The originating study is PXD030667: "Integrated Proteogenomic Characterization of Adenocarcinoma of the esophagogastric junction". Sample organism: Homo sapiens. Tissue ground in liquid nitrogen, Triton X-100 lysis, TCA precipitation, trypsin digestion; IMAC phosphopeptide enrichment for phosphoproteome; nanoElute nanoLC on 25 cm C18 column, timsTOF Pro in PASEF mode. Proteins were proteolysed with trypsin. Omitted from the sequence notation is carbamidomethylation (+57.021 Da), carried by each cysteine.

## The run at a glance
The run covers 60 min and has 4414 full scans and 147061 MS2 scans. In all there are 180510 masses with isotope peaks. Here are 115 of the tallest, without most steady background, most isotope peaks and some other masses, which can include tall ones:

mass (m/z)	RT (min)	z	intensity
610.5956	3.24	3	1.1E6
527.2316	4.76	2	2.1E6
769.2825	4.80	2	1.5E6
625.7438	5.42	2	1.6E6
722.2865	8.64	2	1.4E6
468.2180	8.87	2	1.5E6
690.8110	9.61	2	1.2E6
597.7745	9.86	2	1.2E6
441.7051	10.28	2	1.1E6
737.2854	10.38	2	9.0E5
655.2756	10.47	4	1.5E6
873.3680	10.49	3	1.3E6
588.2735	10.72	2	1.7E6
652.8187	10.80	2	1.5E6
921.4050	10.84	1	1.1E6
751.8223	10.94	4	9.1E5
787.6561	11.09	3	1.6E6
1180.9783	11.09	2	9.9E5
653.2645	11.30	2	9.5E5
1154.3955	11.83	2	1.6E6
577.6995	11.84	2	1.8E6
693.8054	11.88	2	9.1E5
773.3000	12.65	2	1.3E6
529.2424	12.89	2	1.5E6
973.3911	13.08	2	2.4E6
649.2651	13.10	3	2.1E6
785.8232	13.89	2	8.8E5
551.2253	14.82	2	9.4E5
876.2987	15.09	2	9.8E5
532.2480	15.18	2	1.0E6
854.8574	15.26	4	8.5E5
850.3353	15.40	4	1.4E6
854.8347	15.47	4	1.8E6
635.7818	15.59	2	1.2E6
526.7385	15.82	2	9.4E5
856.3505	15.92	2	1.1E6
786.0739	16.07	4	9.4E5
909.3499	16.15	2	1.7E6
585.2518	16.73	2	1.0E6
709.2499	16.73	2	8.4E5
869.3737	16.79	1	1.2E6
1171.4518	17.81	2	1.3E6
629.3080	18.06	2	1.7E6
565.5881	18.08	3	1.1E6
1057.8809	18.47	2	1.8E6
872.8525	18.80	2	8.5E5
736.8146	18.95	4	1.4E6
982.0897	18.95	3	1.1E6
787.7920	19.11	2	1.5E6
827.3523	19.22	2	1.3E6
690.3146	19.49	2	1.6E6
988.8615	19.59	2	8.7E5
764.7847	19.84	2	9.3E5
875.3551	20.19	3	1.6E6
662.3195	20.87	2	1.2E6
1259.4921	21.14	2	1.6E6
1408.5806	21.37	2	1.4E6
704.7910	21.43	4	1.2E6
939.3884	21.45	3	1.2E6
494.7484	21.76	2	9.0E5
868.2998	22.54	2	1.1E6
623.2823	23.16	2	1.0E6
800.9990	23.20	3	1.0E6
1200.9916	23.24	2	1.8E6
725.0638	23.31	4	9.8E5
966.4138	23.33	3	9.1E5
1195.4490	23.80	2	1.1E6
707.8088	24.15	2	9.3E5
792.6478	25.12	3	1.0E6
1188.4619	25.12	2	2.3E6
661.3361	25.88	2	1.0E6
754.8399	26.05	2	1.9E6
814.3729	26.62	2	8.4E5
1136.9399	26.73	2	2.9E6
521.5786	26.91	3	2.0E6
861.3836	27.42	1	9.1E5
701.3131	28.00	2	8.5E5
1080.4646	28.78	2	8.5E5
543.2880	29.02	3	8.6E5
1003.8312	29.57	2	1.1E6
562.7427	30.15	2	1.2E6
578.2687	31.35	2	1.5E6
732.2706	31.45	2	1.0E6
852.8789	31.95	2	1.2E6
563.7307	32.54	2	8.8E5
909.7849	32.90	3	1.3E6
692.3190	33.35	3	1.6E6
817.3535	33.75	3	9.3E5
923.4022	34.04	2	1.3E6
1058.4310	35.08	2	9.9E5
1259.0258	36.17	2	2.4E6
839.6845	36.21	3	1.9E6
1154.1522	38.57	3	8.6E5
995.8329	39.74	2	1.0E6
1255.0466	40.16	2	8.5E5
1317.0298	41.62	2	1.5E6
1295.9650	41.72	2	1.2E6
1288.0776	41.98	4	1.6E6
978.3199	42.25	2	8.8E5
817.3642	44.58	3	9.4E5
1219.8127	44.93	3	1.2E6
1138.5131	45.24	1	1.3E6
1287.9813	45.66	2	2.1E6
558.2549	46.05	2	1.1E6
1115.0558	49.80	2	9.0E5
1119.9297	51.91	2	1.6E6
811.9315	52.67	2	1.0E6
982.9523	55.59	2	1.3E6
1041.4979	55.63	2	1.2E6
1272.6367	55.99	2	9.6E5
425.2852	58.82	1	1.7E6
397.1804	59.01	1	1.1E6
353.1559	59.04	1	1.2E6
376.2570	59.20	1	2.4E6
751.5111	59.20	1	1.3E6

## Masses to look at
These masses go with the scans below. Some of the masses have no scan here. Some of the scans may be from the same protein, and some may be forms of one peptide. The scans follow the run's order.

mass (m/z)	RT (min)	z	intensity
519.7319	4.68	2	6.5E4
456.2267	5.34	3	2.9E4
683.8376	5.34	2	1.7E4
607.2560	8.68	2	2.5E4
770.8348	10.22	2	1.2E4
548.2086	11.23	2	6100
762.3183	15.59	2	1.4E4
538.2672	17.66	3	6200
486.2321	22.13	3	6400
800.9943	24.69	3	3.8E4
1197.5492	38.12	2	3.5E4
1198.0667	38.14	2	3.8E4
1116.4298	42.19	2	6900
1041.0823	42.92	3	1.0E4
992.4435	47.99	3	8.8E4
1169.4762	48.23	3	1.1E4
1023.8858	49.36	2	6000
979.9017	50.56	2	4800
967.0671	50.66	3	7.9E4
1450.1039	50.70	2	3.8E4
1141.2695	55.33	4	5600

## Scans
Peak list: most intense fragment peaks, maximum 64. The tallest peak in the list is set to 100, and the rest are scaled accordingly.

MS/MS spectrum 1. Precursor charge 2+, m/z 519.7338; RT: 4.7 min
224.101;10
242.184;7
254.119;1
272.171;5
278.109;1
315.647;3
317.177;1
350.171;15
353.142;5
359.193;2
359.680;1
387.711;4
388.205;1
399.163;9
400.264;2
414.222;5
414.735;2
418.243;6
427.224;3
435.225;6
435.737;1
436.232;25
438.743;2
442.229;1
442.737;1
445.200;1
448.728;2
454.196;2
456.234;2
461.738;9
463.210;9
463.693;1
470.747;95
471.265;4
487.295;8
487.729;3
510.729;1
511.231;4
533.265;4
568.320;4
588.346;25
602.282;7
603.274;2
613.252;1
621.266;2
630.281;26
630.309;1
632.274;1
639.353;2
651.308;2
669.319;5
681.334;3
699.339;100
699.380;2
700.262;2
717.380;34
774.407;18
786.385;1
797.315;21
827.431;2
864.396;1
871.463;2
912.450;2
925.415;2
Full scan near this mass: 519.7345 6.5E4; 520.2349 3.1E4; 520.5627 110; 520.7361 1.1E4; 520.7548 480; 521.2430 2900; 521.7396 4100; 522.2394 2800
Ion assignments:
mz,ion
224.101,b3-H3PO4
272.171,y2
353.142,b4-H3PO4
359.193,y6^2+
387.711,y7^2+
400.264,y3
427.224,y8-H2O^2+
436.232,y8^2+
454.196,b5-H3PO4
470.747,p-H3PO4^2+
487.295,y4
510.729,p-H2O^2+
588.346,y5
669.319,b7-H3PO4
699.380,y6-H2O
717.380,y6
774.407,y7
871.463,y8
Shortlist:
1. S(ph)PGETSKPR (confident)
Source protein: NSFL1 cofactor p47 (NSFL1C, Q9UNZ2)

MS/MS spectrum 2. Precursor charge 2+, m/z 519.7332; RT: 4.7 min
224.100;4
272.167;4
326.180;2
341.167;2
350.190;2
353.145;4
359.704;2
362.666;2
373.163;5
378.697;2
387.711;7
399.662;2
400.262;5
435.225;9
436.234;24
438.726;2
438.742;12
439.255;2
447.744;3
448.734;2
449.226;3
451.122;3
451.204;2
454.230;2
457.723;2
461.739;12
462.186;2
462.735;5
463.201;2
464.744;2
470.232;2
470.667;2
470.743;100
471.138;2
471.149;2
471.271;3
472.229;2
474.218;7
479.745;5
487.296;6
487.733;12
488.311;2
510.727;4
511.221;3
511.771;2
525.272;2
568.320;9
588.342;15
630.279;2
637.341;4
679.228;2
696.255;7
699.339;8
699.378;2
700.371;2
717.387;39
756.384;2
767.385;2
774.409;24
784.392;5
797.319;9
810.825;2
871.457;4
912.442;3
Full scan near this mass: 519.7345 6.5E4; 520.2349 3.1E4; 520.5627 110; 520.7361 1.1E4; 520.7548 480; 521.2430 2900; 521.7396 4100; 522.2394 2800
Same precursor as scan 1 and at about the same time. Recurring here: that scan's y3, y4, y5, y6, y7, y7^2+, y8 and y8^2+.
Ion assignments:
mz,ion
224.100,b3-H3PO4
272.167,y2
350.190,y6-H2O^2+
353.145,b4-H3PO4
378.697,y7-H2O^2+
387.711,y7^2+
400.262,y3
436.234,y8^2+
451.122,b4
470.743,p-H3PO4^2+
487.296,y4
510.727,p-H2O^2+
511.221,p-NH3^2+
588.342,y5
699.378,y6-H2O
700.371,y6-NH3
717.387,y6
774.409,y7
871.457,y8
Shortlist:
1. S(ph)PGETSKPR (confident)
Source protein: NSFL1 cofactor p47 (NSFL1C, Q9UNZ2)

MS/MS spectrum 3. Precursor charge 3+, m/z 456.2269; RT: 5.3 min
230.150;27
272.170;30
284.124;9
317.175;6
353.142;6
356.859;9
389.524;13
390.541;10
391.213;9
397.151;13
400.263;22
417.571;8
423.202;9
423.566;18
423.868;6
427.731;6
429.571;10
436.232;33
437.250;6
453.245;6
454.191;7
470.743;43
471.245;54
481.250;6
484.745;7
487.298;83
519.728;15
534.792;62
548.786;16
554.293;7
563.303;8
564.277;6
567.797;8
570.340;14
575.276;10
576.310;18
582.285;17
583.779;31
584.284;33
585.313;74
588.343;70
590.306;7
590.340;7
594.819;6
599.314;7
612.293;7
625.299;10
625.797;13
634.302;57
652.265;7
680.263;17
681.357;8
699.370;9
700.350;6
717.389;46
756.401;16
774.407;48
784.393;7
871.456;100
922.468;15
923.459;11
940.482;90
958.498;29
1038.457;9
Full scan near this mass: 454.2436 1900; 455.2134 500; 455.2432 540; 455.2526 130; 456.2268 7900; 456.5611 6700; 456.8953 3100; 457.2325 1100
Relative to scan 1, this peptide measures about 328.21 Da heavier. Shared peaks include scan 1's y2, y3, y4, y5, y6, y7, y8 and y8^2+.
Ion assignments:
mz,ion
230.150,internal TK
272.170,y2
284.124,internal PGE
389.524,y10^3+
400.263,y3
423.202,y11^3+
423.566,p-H3PO4^3+
436.232,y8^2+
470.743,y9-H3PO4^2+
487.298,y4
519.728,y9^2+
534.792,y10-H3PO4^2+
570.340,y5-H2O
583.779,y10^2+
584.284,y10^2+ isotope
585.313,y11-H3PO4^2+
588.343,y5
625.299,y11-H2O^2+
625.797,y11-NH3^2+
634.302,y11^2+
681.357,b7-H3PO4
699.370,y6-H2O
700.350,y6-NH3
717.389,y6
756.401,y7-H2O
774.407,y7
871.456,y8
940.482,y9-H3PO4
1038.457,y9
Shortlist:
1. VTKS(ph)PGETSKPR (confident)
Source protein: NSFL1 cofactor p47 (NSFL1C, Q9UNZ2)

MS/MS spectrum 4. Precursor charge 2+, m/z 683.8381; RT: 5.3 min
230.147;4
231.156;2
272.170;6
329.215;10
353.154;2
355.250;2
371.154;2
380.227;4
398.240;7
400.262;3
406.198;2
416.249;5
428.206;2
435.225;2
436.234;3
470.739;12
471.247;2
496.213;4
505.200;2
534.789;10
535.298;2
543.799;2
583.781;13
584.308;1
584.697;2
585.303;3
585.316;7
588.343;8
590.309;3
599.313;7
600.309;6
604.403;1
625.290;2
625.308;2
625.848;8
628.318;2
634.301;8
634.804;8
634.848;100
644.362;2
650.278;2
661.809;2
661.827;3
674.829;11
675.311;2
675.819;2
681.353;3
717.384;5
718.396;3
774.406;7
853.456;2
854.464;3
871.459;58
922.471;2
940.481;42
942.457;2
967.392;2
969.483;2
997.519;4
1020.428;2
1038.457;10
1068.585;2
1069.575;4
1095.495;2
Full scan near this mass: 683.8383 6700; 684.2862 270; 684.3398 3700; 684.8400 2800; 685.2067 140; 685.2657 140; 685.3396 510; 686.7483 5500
The same neutral mass as scan 3, in a different charge state and at about the same time. The peaks in common include scan 3's y5, y6, y7, y8, y8^2+, y9, y10^2+ and y11^2+.
Ion assignments:
mz,ion
230.147,internal TK
272.170,y2
329.215,b3
398.240,b4-H3PO4
400.262,y3
436.234,y8^2+
470.739,y9-H3PO4^2+
496.213,b4
534.789,y10-H3PO4^2+
583.781,y10^2+
585.316,y11-H3PO4^2+
588.343,y5
625.290,y11-H2O^2+
634.301,y11^2+
634.804,y11^2+ isotope
634.848,p-H3PO4^2+
650.278,b6
674.829,p-H2O^2+
681.353,b7-H3PO4
717.384,y6
774.406,y7
853.456,y8-H2O
871.459,y8
940.481,y9-H3PO4
997.519,b10-H3PO4
1038.457,y9
1068.585,y10-H3PO4
1095.495,b10
Shortlist:
1. VTKS(ph)PGETSKPR (confident)
Source protein: NSFL1 cofactor p47 (NSFL1C, Q9UNZ2)

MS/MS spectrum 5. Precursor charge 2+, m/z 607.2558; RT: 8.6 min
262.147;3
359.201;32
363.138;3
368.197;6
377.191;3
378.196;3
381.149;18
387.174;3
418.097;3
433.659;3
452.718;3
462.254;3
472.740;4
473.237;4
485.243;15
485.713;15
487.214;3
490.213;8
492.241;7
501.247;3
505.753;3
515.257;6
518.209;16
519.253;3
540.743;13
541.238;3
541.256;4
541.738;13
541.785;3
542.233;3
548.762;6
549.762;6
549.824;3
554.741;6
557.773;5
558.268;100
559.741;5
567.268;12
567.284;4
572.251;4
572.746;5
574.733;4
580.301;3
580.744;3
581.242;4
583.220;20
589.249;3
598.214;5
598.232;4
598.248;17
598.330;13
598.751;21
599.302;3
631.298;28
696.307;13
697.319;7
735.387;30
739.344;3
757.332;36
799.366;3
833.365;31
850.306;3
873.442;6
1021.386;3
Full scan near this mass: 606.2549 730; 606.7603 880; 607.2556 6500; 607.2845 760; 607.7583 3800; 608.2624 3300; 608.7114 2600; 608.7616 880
Ion assignments:
mz,ion
262.147,y2
359.201,y3
363.138,b3-H2O
368.197,y7-H3PO4^2+
381.149,b3
485.243,y5-H3PO4
485.713,y8^2+
490.213,a4
518.209,b4
540.743,y9-H2O^2+
541.238,y9-NH3^2+
558.268,p-H3PO4^2+
583.220,y5
598.248,p-H2O^2+
598.330,y6-H3PO4
598.751,p-NH3^2+
631.298,b5
696.307,y6
735.387,y7-H3PO4
757.332,b7-H3PO4
833.365,y7
1021.386,b9-H2O
Shortlist:
1. DQHHLGS(ph)PSR (confident)
Source protein: Bromodomain-containing protein 9 (BRD9, Q9H8M2)

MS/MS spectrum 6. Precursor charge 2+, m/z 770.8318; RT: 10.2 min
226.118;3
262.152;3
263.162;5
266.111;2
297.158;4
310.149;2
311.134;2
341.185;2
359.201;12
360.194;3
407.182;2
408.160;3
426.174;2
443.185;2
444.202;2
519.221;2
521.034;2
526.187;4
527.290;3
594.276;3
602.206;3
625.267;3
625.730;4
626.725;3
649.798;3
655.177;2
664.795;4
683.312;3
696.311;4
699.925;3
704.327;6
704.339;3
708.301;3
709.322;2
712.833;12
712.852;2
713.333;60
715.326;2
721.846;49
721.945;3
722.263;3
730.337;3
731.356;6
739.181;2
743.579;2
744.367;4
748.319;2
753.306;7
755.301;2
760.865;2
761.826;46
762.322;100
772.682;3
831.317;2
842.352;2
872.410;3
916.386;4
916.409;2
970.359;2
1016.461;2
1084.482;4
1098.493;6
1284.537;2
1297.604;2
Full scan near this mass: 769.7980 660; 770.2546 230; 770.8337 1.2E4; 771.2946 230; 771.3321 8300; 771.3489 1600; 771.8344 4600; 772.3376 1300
Ion assignments:
mz,ion
262.152,y2
310.149,b3-H2O
311.134,b3-NH3
359.201,y3
443.185,b4
527.290,y5-H3PO4
625.267,y5
683.312,b6-NH3
721.846,p-H3PO4^2+
761.826,p-H2O^2+
762.322,p-NH3^2+
872.410,y8-H3PO4
916.409,b8
1084.482,b10-H3PO4
1098.493,y9
1284.537,y11
Shortlist:
1. QQADKESEVS(ph)PSR (confident)
Source protein: Serologically defined colon cancer antigen 8 (SDCCAG8, Q86SQ7)

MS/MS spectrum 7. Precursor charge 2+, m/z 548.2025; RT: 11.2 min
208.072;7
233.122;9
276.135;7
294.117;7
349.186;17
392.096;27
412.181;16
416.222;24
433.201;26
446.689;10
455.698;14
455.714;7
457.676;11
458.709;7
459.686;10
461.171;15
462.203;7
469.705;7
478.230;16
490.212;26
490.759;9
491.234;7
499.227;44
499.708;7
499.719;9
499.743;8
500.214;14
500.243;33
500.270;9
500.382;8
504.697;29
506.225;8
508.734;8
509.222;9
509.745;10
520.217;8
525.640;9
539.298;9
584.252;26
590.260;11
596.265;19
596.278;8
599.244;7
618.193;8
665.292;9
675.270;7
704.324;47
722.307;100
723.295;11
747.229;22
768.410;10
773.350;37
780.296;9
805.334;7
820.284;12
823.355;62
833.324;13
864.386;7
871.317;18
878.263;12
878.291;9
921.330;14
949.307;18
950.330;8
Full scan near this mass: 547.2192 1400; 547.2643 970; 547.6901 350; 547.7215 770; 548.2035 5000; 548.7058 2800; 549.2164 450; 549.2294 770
Ion assignments:
mz,ion
294.117,b3-H3PO4
349.186,y3
392.096,b3
455.714,y8-H3PO4^2+
461.171,internal EEMA
478.230,y4
499.227,p-H3PO4^2+
504.697,y8^2+
520.217,b5-H3PO4
590.260,y5-NH3
618.193,b5
704.324,y6
747.229,b6
773.350,y7-H3PO4
780.296,b7-H3PO4
871.317,y7
878.263,b7
949.307,b8
Shortlist:
1. SHS(ph)PEEMAK (probable)
Source protein: Protein ABHD13 (ABHD13, Q7L211)

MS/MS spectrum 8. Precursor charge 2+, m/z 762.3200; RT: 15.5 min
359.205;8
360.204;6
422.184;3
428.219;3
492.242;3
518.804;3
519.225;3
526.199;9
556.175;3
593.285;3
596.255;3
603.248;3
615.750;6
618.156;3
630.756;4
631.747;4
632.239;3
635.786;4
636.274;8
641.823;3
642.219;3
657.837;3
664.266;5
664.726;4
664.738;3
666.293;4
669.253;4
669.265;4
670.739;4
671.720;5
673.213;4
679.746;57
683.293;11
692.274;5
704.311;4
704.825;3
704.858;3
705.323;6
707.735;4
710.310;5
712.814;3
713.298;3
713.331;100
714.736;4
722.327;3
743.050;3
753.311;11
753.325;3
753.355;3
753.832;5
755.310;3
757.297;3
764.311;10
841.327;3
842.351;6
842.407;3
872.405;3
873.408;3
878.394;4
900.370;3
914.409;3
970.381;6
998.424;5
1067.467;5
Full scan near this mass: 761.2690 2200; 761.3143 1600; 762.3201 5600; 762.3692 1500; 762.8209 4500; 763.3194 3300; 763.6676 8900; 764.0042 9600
Ion assignments:
mz,ion
359.205,y3
428.219,y4-H3PO4
526.199,y4
631.747,b11^2+
683.293,b6
713.331,p-H3PO4^2+
753.311,p-H2O^2+
872.405,y8-H3PO4
873.408,y8-H3PO4 isotope
970.381,y8
998.424,b9
1067.467,b10-H3PO4
Shortlist:
1. (pyro)-QQADKESEVS(ph)PSR (probable)
Source protein: Serologically defined colon cancer antigen 8 (SDCCAG8, Q86SQ7)

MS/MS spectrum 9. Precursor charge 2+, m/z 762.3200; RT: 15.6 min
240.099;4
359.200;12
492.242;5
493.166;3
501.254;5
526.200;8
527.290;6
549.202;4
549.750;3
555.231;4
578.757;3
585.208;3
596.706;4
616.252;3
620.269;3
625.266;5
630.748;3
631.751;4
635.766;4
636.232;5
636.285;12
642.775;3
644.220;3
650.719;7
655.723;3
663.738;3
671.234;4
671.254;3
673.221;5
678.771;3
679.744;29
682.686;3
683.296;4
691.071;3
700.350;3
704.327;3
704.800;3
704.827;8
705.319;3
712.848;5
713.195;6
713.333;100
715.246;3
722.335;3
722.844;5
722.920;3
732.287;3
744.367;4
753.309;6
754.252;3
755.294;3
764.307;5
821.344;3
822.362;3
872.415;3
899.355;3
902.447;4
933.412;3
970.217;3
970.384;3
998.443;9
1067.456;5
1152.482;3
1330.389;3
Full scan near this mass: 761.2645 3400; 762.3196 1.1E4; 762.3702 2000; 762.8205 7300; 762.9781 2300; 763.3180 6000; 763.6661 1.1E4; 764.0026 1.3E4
The same precursor as scan 8 and at about the same time. Recurring here: that scan's b6, b9, b11^2+, y3, y4 and y8.
Ion assignments:
mz,ion
240.099,b2
359.200,y3
493.166,internal EVS(ph)P
526.200,y4
527.290,y5-H3PO4
549.750,y9^2+
625.266,y5
631.751,b11^2+
642.775,y11^2+
683.296,b6
713.333,p-H3PO4^2+
753.309,p-H2O^2+
872.415,y8-H3PO4
970.384,y8
998.443,b9
1067.456,b10-H3PO4
Shortlist:
1. (pyro)-QQADKESEVS(ph)PSR (confident)
Source protein: Serologically defined colon cancer antigen 8 (SDCCAG8, Q86SQ7)

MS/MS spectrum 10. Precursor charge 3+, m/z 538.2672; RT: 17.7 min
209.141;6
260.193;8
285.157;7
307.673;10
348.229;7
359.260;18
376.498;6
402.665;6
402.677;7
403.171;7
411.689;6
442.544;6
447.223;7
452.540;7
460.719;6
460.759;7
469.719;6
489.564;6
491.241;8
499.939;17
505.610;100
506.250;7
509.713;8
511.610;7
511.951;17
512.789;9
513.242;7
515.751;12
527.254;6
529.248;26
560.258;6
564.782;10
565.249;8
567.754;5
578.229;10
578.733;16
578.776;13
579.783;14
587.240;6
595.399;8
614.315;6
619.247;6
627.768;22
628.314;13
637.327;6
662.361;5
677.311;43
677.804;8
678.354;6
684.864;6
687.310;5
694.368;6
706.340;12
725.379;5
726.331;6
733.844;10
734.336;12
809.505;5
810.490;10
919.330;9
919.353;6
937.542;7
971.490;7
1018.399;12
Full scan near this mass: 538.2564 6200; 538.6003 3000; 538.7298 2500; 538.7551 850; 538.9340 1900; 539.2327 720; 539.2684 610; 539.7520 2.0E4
Ion assignments:
mz,ion
260.193,y2
359.260,y3
402.665,b6^2+
460.719,b8-H3PO4^2+
460.759,y8-NH3^2+
491.241,b4-H3PO4
505.610,p-H3PO4^3+
509.713,b8^2+
512.789,y9^2+
529.248,b9-H3PO4^2+
578.229,b9^2+
578.776,b10-H3PO4^2+
595.399,y5
619.247,b10-NH3^2+
627.768,b10^2+
628.314,b11-H3PO4^2+
677.311,b11^2+
684.864,b12-H3PO4^2+
706.340,b6-H3PO4
733.844,b12^2+
919.353,b7
937.542,y8
1018.399,b8
Shortlist:
1. RQHS(ph)SQDVHVVLK (probable)
2. RQHSS(ph)QDVHVVLK (unlikely)
The doubt is over which residue is modified.
Source protein: NSFL1 cofactor p47 (NSFL1C, Q9UNZ2)

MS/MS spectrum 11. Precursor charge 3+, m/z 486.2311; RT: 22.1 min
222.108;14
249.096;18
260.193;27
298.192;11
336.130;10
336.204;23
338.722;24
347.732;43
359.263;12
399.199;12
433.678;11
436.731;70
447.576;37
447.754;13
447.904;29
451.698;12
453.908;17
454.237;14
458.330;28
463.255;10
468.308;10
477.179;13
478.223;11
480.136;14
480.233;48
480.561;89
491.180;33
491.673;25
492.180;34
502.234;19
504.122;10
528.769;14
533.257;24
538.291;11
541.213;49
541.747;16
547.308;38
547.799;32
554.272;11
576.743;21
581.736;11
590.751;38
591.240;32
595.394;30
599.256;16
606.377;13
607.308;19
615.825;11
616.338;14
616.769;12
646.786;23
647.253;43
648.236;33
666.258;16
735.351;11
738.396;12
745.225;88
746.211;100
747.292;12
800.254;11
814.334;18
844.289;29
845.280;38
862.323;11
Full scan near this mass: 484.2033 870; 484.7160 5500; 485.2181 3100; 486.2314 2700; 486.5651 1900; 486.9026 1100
Relative to scan 10, this peptide measures about 156.11 Da lighter. The peaks in common include scan 10's y2, y3 and y5. Moved by the same mass, divided by the ion's charge: scan 10's b11^2+ to 599.256 (b10^2+ here).
Ion assignments:
mz,ion
249.096,b2-NH3
260.193,y2
336.130,b3-NH3
336.204,internal VHV
347.732,y6^2+
359.263,y3
458.330,y4
480.233,p-H2O^3+
480.561,p-NH3^3+
491.180,b8-H2O^2+
491.673,b8-NH3^2+
541.213,b9-NH3^2+
547.308,y10-H3PO4^2+
590.751,b10-NH3^2+
595.394,y5
599.256,b10^2+
615.825,y11-H3PO4^2+
646.786,b11-H2O^2+
745.225,b6-H2O
746.211,b6-NH3
844.289,b7-H2O
845.280,b7-NH3
862.323,b7
Shortlist:
1. QHSS(ph)QDVHVVLK (likely)
2. QHS(ph)SQDVHVVLK (unlikely)
The doubt is over which residue is modified.
Source protein: NSFL1 cofactor p47 (NSFL1C, Q9UNZ2)

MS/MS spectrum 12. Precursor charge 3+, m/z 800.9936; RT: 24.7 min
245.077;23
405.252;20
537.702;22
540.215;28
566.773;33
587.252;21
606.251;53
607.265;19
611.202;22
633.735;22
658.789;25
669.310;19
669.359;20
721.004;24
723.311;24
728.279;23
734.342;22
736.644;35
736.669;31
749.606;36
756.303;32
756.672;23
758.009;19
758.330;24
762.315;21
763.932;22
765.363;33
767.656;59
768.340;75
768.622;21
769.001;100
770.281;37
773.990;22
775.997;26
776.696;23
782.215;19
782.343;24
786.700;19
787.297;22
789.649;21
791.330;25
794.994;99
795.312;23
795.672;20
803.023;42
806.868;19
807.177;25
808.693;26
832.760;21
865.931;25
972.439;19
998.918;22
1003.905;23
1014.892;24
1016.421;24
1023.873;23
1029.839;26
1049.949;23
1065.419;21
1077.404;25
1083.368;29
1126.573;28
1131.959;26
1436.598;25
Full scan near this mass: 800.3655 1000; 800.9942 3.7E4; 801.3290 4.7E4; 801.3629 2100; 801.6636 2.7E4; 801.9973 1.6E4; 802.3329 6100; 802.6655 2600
Ion assignments: no assignments
Shortlist: no reliable match

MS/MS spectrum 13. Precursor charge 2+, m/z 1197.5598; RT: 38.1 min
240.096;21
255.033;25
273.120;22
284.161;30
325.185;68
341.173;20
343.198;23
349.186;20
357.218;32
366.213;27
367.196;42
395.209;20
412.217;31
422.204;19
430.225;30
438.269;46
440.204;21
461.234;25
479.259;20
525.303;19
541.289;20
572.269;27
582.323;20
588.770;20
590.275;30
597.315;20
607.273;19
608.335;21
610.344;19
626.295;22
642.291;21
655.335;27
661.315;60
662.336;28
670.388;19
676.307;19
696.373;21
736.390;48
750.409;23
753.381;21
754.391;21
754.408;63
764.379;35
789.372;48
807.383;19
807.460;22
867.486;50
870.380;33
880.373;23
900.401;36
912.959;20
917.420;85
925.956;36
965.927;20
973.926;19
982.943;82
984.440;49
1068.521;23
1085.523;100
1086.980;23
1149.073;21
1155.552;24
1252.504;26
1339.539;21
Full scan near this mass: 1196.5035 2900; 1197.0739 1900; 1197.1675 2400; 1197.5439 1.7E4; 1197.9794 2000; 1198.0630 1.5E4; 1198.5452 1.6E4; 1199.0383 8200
Ion assignments:
mz,ion
255.033,internal SS(ph)
325.185,internal PQV
341.173,b4-H2O
412.217,b5-H2O
430.225,b5
438.269,internal PQVL
461.234,y4
572.269,y5-H2O
590.275,y5
655.335,b7
661.315,y6
736.390,b8-H2O
754.408,b8
789.372,y7
867.486,b9
870.380,y16^2+
900.401,y8-NH3
917.420,y8
973.926,y18-H2O^2+
982.943,y18^2+
1085.523,y10
1252.504,y11
1339.539,y12
Shortlist:
1. LGSTAPQVLSTSS(ph)PAQQAENEAK (probable)
2. LGSTAPQVLSTS(ph)SPAQQAENEAK (unlikely)
The doubt is over which residue is modified.
Source protein: NSFL1 cofactor p47 (NSFL1C, Q9UNZ2)

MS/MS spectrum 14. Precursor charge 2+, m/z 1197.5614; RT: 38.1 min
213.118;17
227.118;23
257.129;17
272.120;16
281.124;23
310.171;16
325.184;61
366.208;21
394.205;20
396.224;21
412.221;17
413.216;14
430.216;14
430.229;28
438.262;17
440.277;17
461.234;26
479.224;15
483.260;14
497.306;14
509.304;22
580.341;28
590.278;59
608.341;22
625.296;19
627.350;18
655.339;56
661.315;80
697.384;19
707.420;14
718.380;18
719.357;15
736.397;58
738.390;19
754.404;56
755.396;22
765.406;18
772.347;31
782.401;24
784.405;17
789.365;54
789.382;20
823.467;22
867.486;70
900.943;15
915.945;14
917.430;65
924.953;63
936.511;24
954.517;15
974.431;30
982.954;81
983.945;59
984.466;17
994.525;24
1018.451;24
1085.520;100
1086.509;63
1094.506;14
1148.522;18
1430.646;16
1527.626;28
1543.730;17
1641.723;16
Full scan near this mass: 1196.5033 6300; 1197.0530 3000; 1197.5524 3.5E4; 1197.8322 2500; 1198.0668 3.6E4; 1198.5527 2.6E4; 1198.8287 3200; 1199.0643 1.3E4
The same precursor as scan 13 and at about the same time. Shared peaks include that scan's b9, y4, y5, y6, y7, y8, y10 and y18^2+.
Ion assignments:
mz,ion
325.184,internal PQV
396.224,internal APQV
412.221,b5-H2O
430.229,b5
461.234,y4
590.278,y5
625.296,internal PAQQAE
655.339,b7
661.315,y6
736.397,b8-H2O
754.404,b8
772.347,y7-NH3
789.382,y7
867.486,b9
917.430,y8
936.511,b10-H2O
954.517,b10
974.431,y18-NH3^2+
982.954,y18^2+
1018.451,y19^2+
1085.520,y10
1527.626,y14
Shortlist:
1. LGSTAPQVLSTSS(ph)PAQQAENEAK (possible)
2. LGSTAPQVLSTS(ph)SPAQQAENEAK (unlikely)
3. LGSTAPQVLS(ph)TSSPAQQAENEAK (unlikely)
4. LGSTAPQVLST(ph)SSPAQQAENEAK (unlikely)
The doubt is over which residue is modified.
Source protein: NSFL1 cofactor p47 (NSFL1C, Q9UNZ2)

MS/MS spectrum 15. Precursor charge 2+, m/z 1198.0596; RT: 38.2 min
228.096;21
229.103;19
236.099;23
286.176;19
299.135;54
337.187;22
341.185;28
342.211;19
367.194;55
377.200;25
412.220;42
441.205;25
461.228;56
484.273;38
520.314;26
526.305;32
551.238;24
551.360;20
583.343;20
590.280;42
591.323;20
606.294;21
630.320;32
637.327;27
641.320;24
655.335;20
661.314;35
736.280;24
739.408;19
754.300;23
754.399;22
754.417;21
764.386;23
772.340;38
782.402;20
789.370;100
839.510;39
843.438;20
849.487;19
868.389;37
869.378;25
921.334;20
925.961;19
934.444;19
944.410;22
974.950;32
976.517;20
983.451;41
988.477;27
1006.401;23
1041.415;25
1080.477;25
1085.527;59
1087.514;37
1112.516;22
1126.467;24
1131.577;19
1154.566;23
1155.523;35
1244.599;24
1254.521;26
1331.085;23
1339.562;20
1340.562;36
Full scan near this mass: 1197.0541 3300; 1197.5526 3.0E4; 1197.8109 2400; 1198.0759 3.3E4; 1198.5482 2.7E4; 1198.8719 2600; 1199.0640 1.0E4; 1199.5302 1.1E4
Ion assignments:
mz,ion
341.185,b4-H2O
412.220,b5-H2O
461.228,y4
590.280,y5
637.327,b7-H2O
655.335,b7
661.314,y6
754.417,b8
772.340,y7-NH3
789.370,y7
849.487,b9-H2O
988.477,y9
1085.527,y10
1112.516,y21^2+
1154.566,y11-H3PO4
1339.562,y12
1340.562,y12 isotope
Shortlist:
1. LGSTAPQVLSTSS(ph)PAQQAENEAK at M+1 (likely)
2. LGSTAPQVLSTS(ph)SPAQQAENEAK at M+1 (unlikely)
3. LGSTAPQVLS(ph)TSSPAQQAENEAK at M+1 (unlikely)
The doubt is over which residue is modified.
Source protein: NSFL1 cofactor p47 (NSFL1C, Q9UNZ2)

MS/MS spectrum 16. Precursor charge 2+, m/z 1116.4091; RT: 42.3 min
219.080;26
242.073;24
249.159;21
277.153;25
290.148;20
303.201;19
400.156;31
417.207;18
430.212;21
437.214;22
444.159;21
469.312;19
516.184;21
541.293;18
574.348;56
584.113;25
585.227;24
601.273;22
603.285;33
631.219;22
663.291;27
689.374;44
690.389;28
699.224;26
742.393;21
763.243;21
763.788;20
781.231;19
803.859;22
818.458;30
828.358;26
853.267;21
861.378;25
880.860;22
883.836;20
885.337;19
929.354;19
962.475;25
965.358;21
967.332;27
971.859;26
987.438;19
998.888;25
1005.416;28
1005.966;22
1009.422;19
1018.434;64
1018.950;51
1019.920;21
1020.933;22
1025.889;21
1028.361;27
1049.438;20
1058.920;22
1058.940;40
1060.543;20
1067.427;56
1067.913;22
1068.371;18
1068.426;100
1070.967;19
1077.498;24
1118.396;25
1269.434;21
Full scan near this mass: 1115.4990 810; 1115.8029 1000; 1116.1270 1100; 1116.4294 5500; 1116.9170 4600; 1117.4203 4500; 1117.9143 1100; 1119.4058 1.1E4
Ion assignments:
mz,ion
249.159,a2
277.153,b2
417.207,b4-H3PO4
444.159,b3
574.348,y6
689.374,y7
699.224,b6-H3PO4
742.393,y8-H2O
929.354,y19-H3PO4^2+
962.475,y10
1025.889,y20-H2O^2+
1067.427,p-H3PO4^2+
1077.498,y11
Shortlist:
1. YLS(ph)ADS(ph)GDADDSDADLGSAVK (probable)
Source protein: Transcription termination factor 1 (TTF1, Q15361)

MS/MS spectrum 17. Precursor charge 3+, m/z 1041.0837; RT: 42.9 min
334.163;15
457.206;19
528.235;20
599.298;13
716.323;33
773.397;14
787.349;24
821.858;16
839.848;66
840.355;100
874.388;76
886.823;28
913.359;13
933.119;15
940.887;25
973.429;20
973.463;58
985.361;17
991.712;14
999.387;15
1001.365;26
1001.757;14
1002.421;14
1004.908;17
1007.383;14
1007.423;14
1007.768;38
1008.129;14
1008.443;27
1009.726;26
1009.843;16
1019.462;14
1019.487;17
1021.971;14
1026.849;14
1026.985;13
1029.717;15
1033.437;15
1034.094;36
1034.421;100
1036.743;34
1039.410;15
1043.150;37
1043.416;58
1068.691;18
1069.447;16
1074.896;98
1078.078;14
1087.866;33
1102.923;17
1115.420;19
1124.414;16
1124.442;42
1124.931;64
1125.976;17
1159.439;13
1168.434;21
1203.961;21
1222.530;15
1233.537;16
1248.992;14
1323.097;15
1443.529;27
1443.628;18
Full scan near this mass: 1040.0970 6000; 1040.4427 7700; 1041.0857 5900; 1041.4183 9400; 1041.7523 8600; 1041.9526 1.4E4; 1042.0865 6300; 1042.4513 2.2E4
Ion assignments:
mz,ion
457.206,y4
528.235,y5
716.323,y7
787.349,y8
839.848,y16^2+
840.355,y16^2+ isotope
874.388,y9
973.463,y10
985.361,b9
1001.365,b18^2+
1004.908,y19^2+
1008.443,p-H3PO4^3+
1074.896,b19^2+
1115.420,b20-H2O^2+
1124.442,b20^2+
1159.439,b21-NH3^2+
1443.529,b13
Shortlist:
1. KSMS(ph)EDGGLQESNPCADDFVSASTADVSH (possible)
2. KS(ph)MSEDGGLQESNPCADDFVSASTADVSH (possible)
The doubt is over which residue is modified.
Source protein: Late secretory pathway protein AVL9 homolog (AVL9, Q8NBF6)

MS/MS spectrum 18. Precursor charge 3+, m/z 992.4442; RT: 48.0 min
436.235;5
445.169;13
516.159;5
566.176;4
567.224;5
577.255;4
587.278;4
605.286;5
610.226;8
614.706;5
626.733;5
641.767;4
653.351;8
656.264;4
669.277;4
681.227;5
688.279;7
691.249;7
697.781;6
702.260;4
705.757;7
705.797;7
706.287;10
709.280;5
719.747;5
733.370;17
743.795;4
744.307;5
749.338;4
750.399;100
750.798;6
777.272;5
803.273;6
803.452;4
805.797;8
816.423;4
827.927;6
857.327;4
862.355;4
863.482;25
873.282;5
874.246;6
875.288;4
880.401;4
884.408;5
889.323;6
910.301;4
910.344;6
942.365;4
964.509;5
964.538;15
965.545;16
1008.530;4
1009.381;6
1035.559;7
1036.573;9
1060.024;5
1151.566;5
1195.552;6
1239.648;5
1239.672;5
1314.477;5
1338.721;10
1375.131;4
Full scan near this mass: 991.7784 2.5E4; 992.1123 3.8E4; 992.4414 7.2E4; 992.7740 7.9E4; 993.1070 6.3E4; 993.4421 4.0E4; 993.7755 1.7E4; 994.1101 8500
Ion assignments:
mz,ion
653.351,y5
697.781,b12^2+
733.370,y6-NH3
750.399,y6
863.482,y7
964.538,y8
965.545,y8 isotope
1035.559,y9
1239.648,y11
1338.721,y12
Shortlist:
1. LDPYDSSEDDKEY(ph)VGFATLPNQVHR (unlikely)
2. LDPYDS(ph)SEDDKEYVGFATLPNQVHR (unlikely)
3. LDPYDSS(ph)EDDKEYVGFATLPNQVHR (unlikely)
4. LDPY(ph)DSSEDDKEYVGFATLPNQVHR (unlikely)
The doubt is over which residue is modified.
Source protein: Septin-4 (SEPTIN4, O43236)

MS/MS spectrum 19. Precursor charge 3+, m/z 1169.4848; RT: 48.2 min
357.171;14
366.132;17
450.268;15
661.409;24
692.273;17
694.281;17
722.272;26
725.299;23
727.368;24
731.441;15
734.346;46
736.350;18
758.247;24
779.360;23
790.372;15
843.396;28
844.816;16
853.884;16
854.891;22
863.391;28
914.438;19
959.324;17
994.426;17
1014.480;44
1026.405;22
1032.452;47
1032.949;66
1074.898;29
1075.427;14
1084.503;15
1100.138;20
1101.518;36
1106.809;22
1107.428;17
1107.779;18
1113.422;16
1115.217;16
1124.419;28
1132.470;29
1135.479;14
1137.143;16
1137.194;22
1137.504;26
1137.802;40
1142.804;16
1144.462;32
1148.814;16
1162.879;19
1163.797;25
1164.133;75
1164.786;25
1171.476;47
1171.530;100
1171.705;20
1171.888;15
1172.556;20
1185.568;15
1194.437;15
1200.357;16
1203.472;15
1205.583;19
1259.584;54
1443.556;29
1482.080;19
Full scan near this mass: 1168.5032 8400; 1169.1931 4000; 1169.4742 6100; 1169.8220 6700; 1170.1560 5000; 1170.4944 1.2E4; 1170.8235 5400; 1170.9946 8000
Ion assignments:
mz,ion
722.272,b13^2+
727.368,y7
758.247,b6
1014.480,y10
1032.452,y20^2+
1032.949,y20^2+ isotope
1074.898,b19^2+
1075.427,b20-H3PO4^2+
1084.503,y11-NH3
1101.518,y11
1113.422,b10
1124.419,b20^2+
1163.797,p-NH3^3+
1164.133,p-NH3^3+ isotope
1172.556,y12
1203.472,b22^2+
1259.584,y13
1443.556,b13
Shortlist:
1. KSMS(ph)EDGGLQESNPCADDFVSASTADVSHTNLG (possible)
2. KS(ph)MSEDGGLQESNPCADDFVSASTADVSHTNLG (possible)
The doubt is over which residue is modified.
Source protein: Late secretory pathway protein AVL9 homolog (AVL9, Q8NBF6)

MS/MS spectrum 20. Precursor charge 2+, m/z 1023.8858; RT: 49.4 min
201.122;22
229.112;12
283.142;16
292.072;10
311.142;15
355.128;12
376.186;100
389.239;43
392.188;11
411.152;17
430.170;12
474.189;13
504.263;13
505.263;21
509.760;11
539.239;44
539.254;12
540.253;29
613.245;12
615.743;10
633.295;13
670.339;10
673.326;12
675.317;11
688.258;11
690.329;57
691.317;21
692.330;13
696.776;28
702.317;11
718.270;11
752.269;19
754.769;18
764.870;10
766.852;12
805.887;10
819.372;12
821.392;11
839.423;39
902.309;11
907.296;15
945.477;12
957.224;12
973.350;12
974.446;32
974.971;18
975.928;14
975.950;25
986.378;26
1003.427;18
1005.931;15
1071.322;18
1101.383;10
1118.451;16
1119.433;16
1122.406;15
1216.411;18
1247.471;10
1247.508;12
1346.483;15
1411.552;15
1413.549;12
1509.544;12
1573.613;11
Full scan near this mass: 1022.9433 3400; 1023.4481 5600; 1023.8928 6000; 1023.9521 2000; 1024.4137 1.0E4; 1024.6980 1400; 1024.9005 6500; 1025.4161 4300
Ion assignments:
mz,ion
201.122,a2
376.186,b3
389.239,y3
504.263,y4
539.254,b4
690.329,y6
702.317,b5
754.769,y12^2+
819.372,y7
986.378,y8
1003.427,y9-H3PO4
1101.383,y9
1118.451,y10-H3PO4
1216.411,y10
1247.508,y11-H3PO4
1573.613,y13-H3PO4
Shortlist:
1. DIFYYEDDS(ph)EGEDIEK (confident)
Source protein: Transcription termination factor 1 (TTF1, Q15361)

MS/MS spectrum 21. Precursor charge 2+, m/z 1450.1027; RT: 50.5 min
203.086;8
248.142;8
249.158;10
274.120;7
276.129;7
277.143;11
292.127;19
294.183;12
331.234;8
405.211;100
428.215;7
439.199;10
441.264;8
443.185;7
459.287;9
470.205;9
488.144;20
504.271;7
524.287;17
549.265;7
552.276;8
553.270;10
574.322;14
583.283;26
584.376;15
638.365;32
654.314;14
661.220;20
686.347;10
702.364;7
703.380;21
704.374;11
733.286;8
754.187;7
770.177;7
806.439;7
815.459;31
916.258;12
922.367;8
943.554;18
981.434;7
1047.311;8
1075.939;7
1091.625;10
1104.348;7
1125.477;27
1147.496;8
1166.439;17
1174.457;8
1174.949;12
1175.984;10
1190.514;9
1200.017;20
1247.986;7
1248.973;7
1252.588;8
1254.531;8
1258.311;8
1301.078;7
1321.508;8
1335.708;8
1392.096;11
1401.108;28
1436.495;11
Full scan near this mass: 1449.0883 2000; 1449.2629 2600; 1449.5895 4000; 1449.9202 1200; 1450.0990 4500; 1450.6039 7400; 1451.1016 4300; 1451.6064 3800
Ion assignments:
mz,ion
249.158,a2
331.234,y3
405.211,b3
443.185,internal QDQA
459.287,y4
488.144,internal PDCD
552.276,b4
574.322,y5
702.364,y6
815.459,y7
922.367,y15-NH3^2+
943.554,y8
1125.477,y19-H3PO4^2+
1174.457,y19^2+
1174.949,y19^2+ isotope
1247.986,y20^2+
1401.108,p-H3PO4^2+
Shortlist:
1. IYQFPDCDS(ph)DEDEDFKLQDQALK (probable)
Source protein: Septin-4 (SEPTIN4, O43236)

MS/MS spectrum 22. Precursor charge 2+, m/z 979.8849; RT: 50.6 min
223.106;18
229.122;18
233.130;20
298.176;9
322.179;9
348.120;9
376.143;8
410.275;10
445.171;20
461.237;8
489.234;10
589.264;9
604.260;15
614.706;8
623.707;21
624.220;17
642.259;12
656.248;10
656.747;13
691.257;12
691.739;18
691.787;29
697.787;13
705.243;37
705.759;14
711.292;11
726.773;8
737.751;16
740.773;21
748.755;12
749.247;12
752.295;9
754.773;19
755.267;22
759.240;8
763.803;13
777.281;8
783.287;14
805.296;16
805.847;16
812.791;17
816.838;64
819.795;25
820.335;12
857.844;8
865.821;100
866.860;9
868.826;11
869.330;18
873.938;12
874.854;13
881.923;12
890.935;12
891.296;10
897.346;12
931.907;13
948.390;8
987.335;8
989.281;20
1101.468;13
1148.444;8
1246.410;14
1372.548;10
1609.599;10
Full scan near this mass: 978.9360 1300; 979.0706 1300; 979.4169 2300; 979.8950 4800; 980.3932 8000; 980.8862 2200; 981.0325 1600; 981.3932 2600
Ion assignments:
mz,ion
223.106,y2
229.122,b2
298.176,a3
322.179,y3
461.237,a4
489.234,b4
604.260,b5
726.773,y12-H2O^2+
816.838,y14-H3PO4^2+
865.821,y14^2+
868.826,b14^2+
869.330,b14^2+ isotope
897.346,b15^2+
987.335,b8
1101.468,y9
1372.548,y12-H3PO4
Shortlist:
1. LDPYDS(ph)SEDDKEYVGF (possible)
2. LDPYDSS(ph)EDDKEYVGF (possible)
The doubt is over which residue is modified.
Source protein: Septin-4 (SEPTIN4, O43236)

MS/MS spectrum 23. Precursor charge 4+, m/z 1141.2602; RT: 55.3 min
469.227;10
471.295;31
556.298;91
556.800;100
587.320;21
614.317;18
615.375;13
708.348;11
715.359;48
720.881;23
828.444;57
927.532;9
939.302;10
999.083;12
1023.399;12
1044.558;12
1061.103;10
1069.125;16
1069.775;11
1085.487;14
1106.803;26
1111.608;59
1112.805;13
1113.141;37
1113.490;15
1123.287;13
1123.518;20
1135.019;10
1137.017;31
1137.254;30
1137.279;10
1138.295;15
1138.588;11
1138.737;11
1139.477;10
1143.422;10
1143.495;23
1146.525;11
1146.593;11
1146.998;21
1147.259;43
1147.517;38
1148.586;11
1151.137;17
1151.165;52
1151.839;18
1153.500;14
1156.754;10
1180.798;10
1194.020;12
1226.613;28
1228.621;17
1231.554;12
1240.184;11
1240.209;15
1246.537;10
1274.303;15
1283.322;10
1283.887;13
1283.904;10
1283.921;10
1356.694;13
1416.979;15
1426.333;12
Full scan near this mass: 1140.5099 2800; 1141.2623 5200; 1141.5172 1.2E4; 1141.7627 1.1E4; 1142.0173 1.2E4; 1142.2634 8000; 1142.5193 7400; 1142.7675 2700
Ion assignments:
mz,ion
471.295,y4
556.298,y10^2+
556.800,y10^2+ isotope
715.359,y6
720.881,y13^2+
828.444,y7
927.532,y8
1085.487,b19-NH3^2+
1111.608,y10
1112.805,b29^3+
1113.141,b29^3+ isotope
1137.017,p-NH3^4+
1151.165,b30^3+
1226.613,y11
Shortlist:
1. GQEPNDTNQYLKPPSRPS(ph)PDSSESDWETLDPSVLEDPNLK (unlikely)
2. GQEPNDTNQY(ph)LKPPSRPSPDSSESDWETLDPSVLEDPNLK (unlikely)
3. GQEPNDTNQYLKPPS(ph)RPSPDSSESDWETLDPSVLEDPNLK (unlikely)
The doubt is over which residue is modified.
Source protein: Late secretory pathway protein AVL9 homolog (AVL9, Q8NBF6), if the peptide is right

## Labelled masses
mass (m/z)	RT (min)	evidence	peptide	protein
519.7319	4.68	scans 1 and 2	S(ph)PGETSKPR	NSFL1C
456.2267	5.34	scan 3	VTKS(ph)PGETSKPR	NSFL1C
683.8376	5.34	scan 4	VTKS(ph)PGETSKPR	NSFL1C
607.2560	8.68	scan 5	DQHHLGS(ph)PSR	BRD9
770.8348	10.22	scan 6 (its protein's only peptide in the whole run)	QQADKESEVS(ph)PSR	SDCCAG8 (rests on one peptide)
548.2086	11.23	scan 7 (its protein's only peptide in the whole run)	SHS(ph)PEEMAK	ABHD13 (rests on one peptide)
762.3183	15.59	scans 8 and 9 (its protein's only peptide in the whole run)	(pyro)-QQADKESEVS(ph)PSR	SDCCAG8 (rests on one peptide)
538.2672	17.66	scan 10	RQHS(ph)SQDVHVVLK (site uncertain)	NSFL1C
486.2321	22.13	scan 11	QHSS(ph)QDVHVVLK (site uncertain)	NSFL1C
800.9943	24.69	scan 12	unassigned	-
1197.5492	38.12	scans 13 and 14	LGSTAPQVLSTSS(ph)PAQQAENEAK (site uncertain)	NSFL1C
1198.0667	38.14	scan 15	LGSTAPQVLSTSS(ph)PAQQAENEAK at M+1 (site uncertain)	NSFL1C
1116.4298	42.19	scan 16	YLS(ph)ADS(ph)GDADDSDADLGSAVK	TTF1
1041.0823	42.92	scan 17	KSMS(ph)EDGGLQESNPCADDFVSASTADVSH (site uncertain)	AVL9
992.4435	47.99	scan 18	LDPYDSSEDDKEY(ph)VGFATLPNQVHR (site uncertain)	SEPTIN4
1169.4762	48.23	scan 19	KSMS(ph)EDGGLQESNPCADDFVSASTADVSHTNLG (site uncertain)	AVL9
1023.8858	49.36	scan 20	DIFYYEDDS(ph)EGEDIEK	TTF1
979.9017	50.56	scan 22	LDPYDS(ph)SEDDKEYVGF (site uncertain)	SEPTIN4
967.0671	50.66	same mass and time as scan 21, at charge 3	IYQFPDCDS(ph)DEDEDFKLQDQALK	SEPTIN4
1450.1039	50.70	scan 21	IYQFPDCDS(ph)DEDEDFKLQDQALK	SEPTIN4
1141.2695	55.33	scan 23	GQEPNDTNQYLKPPSRPS(ph)PDSSESDWETLDPSVLEDPNLK (only a guess)	AVL9, if the peptide is right

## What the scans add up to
- Scans 1, 2, 3, 4, 10, 11, 13, 14 and 15: 5 peptides of NSFL1 cofactor p47 (NSFL1C, Q9UNZ2). These scans cover residues 137-148, 173-185 and 260-282 of its 370 residues.
- Scans 16 and 20: 2 peptides of Transcription termination factor 1 (TTF1, Q15361). These scans cover residues 476-496 and 864-879 of its 905 residues.
- Scans 17 and 19: 2 peptides of Late secretory pathway protein AVL9 homolog (AVL9, Q8NBF6). These scans cover residues 243-275 of its 648 residues. Scan 23 may belong here too.
- Scans 18, 21 and 22: 3 peptides of Septin-4 (SEPTIN4, O43236). These scans cover residues 112-136 and 317-339 of its 478 residues.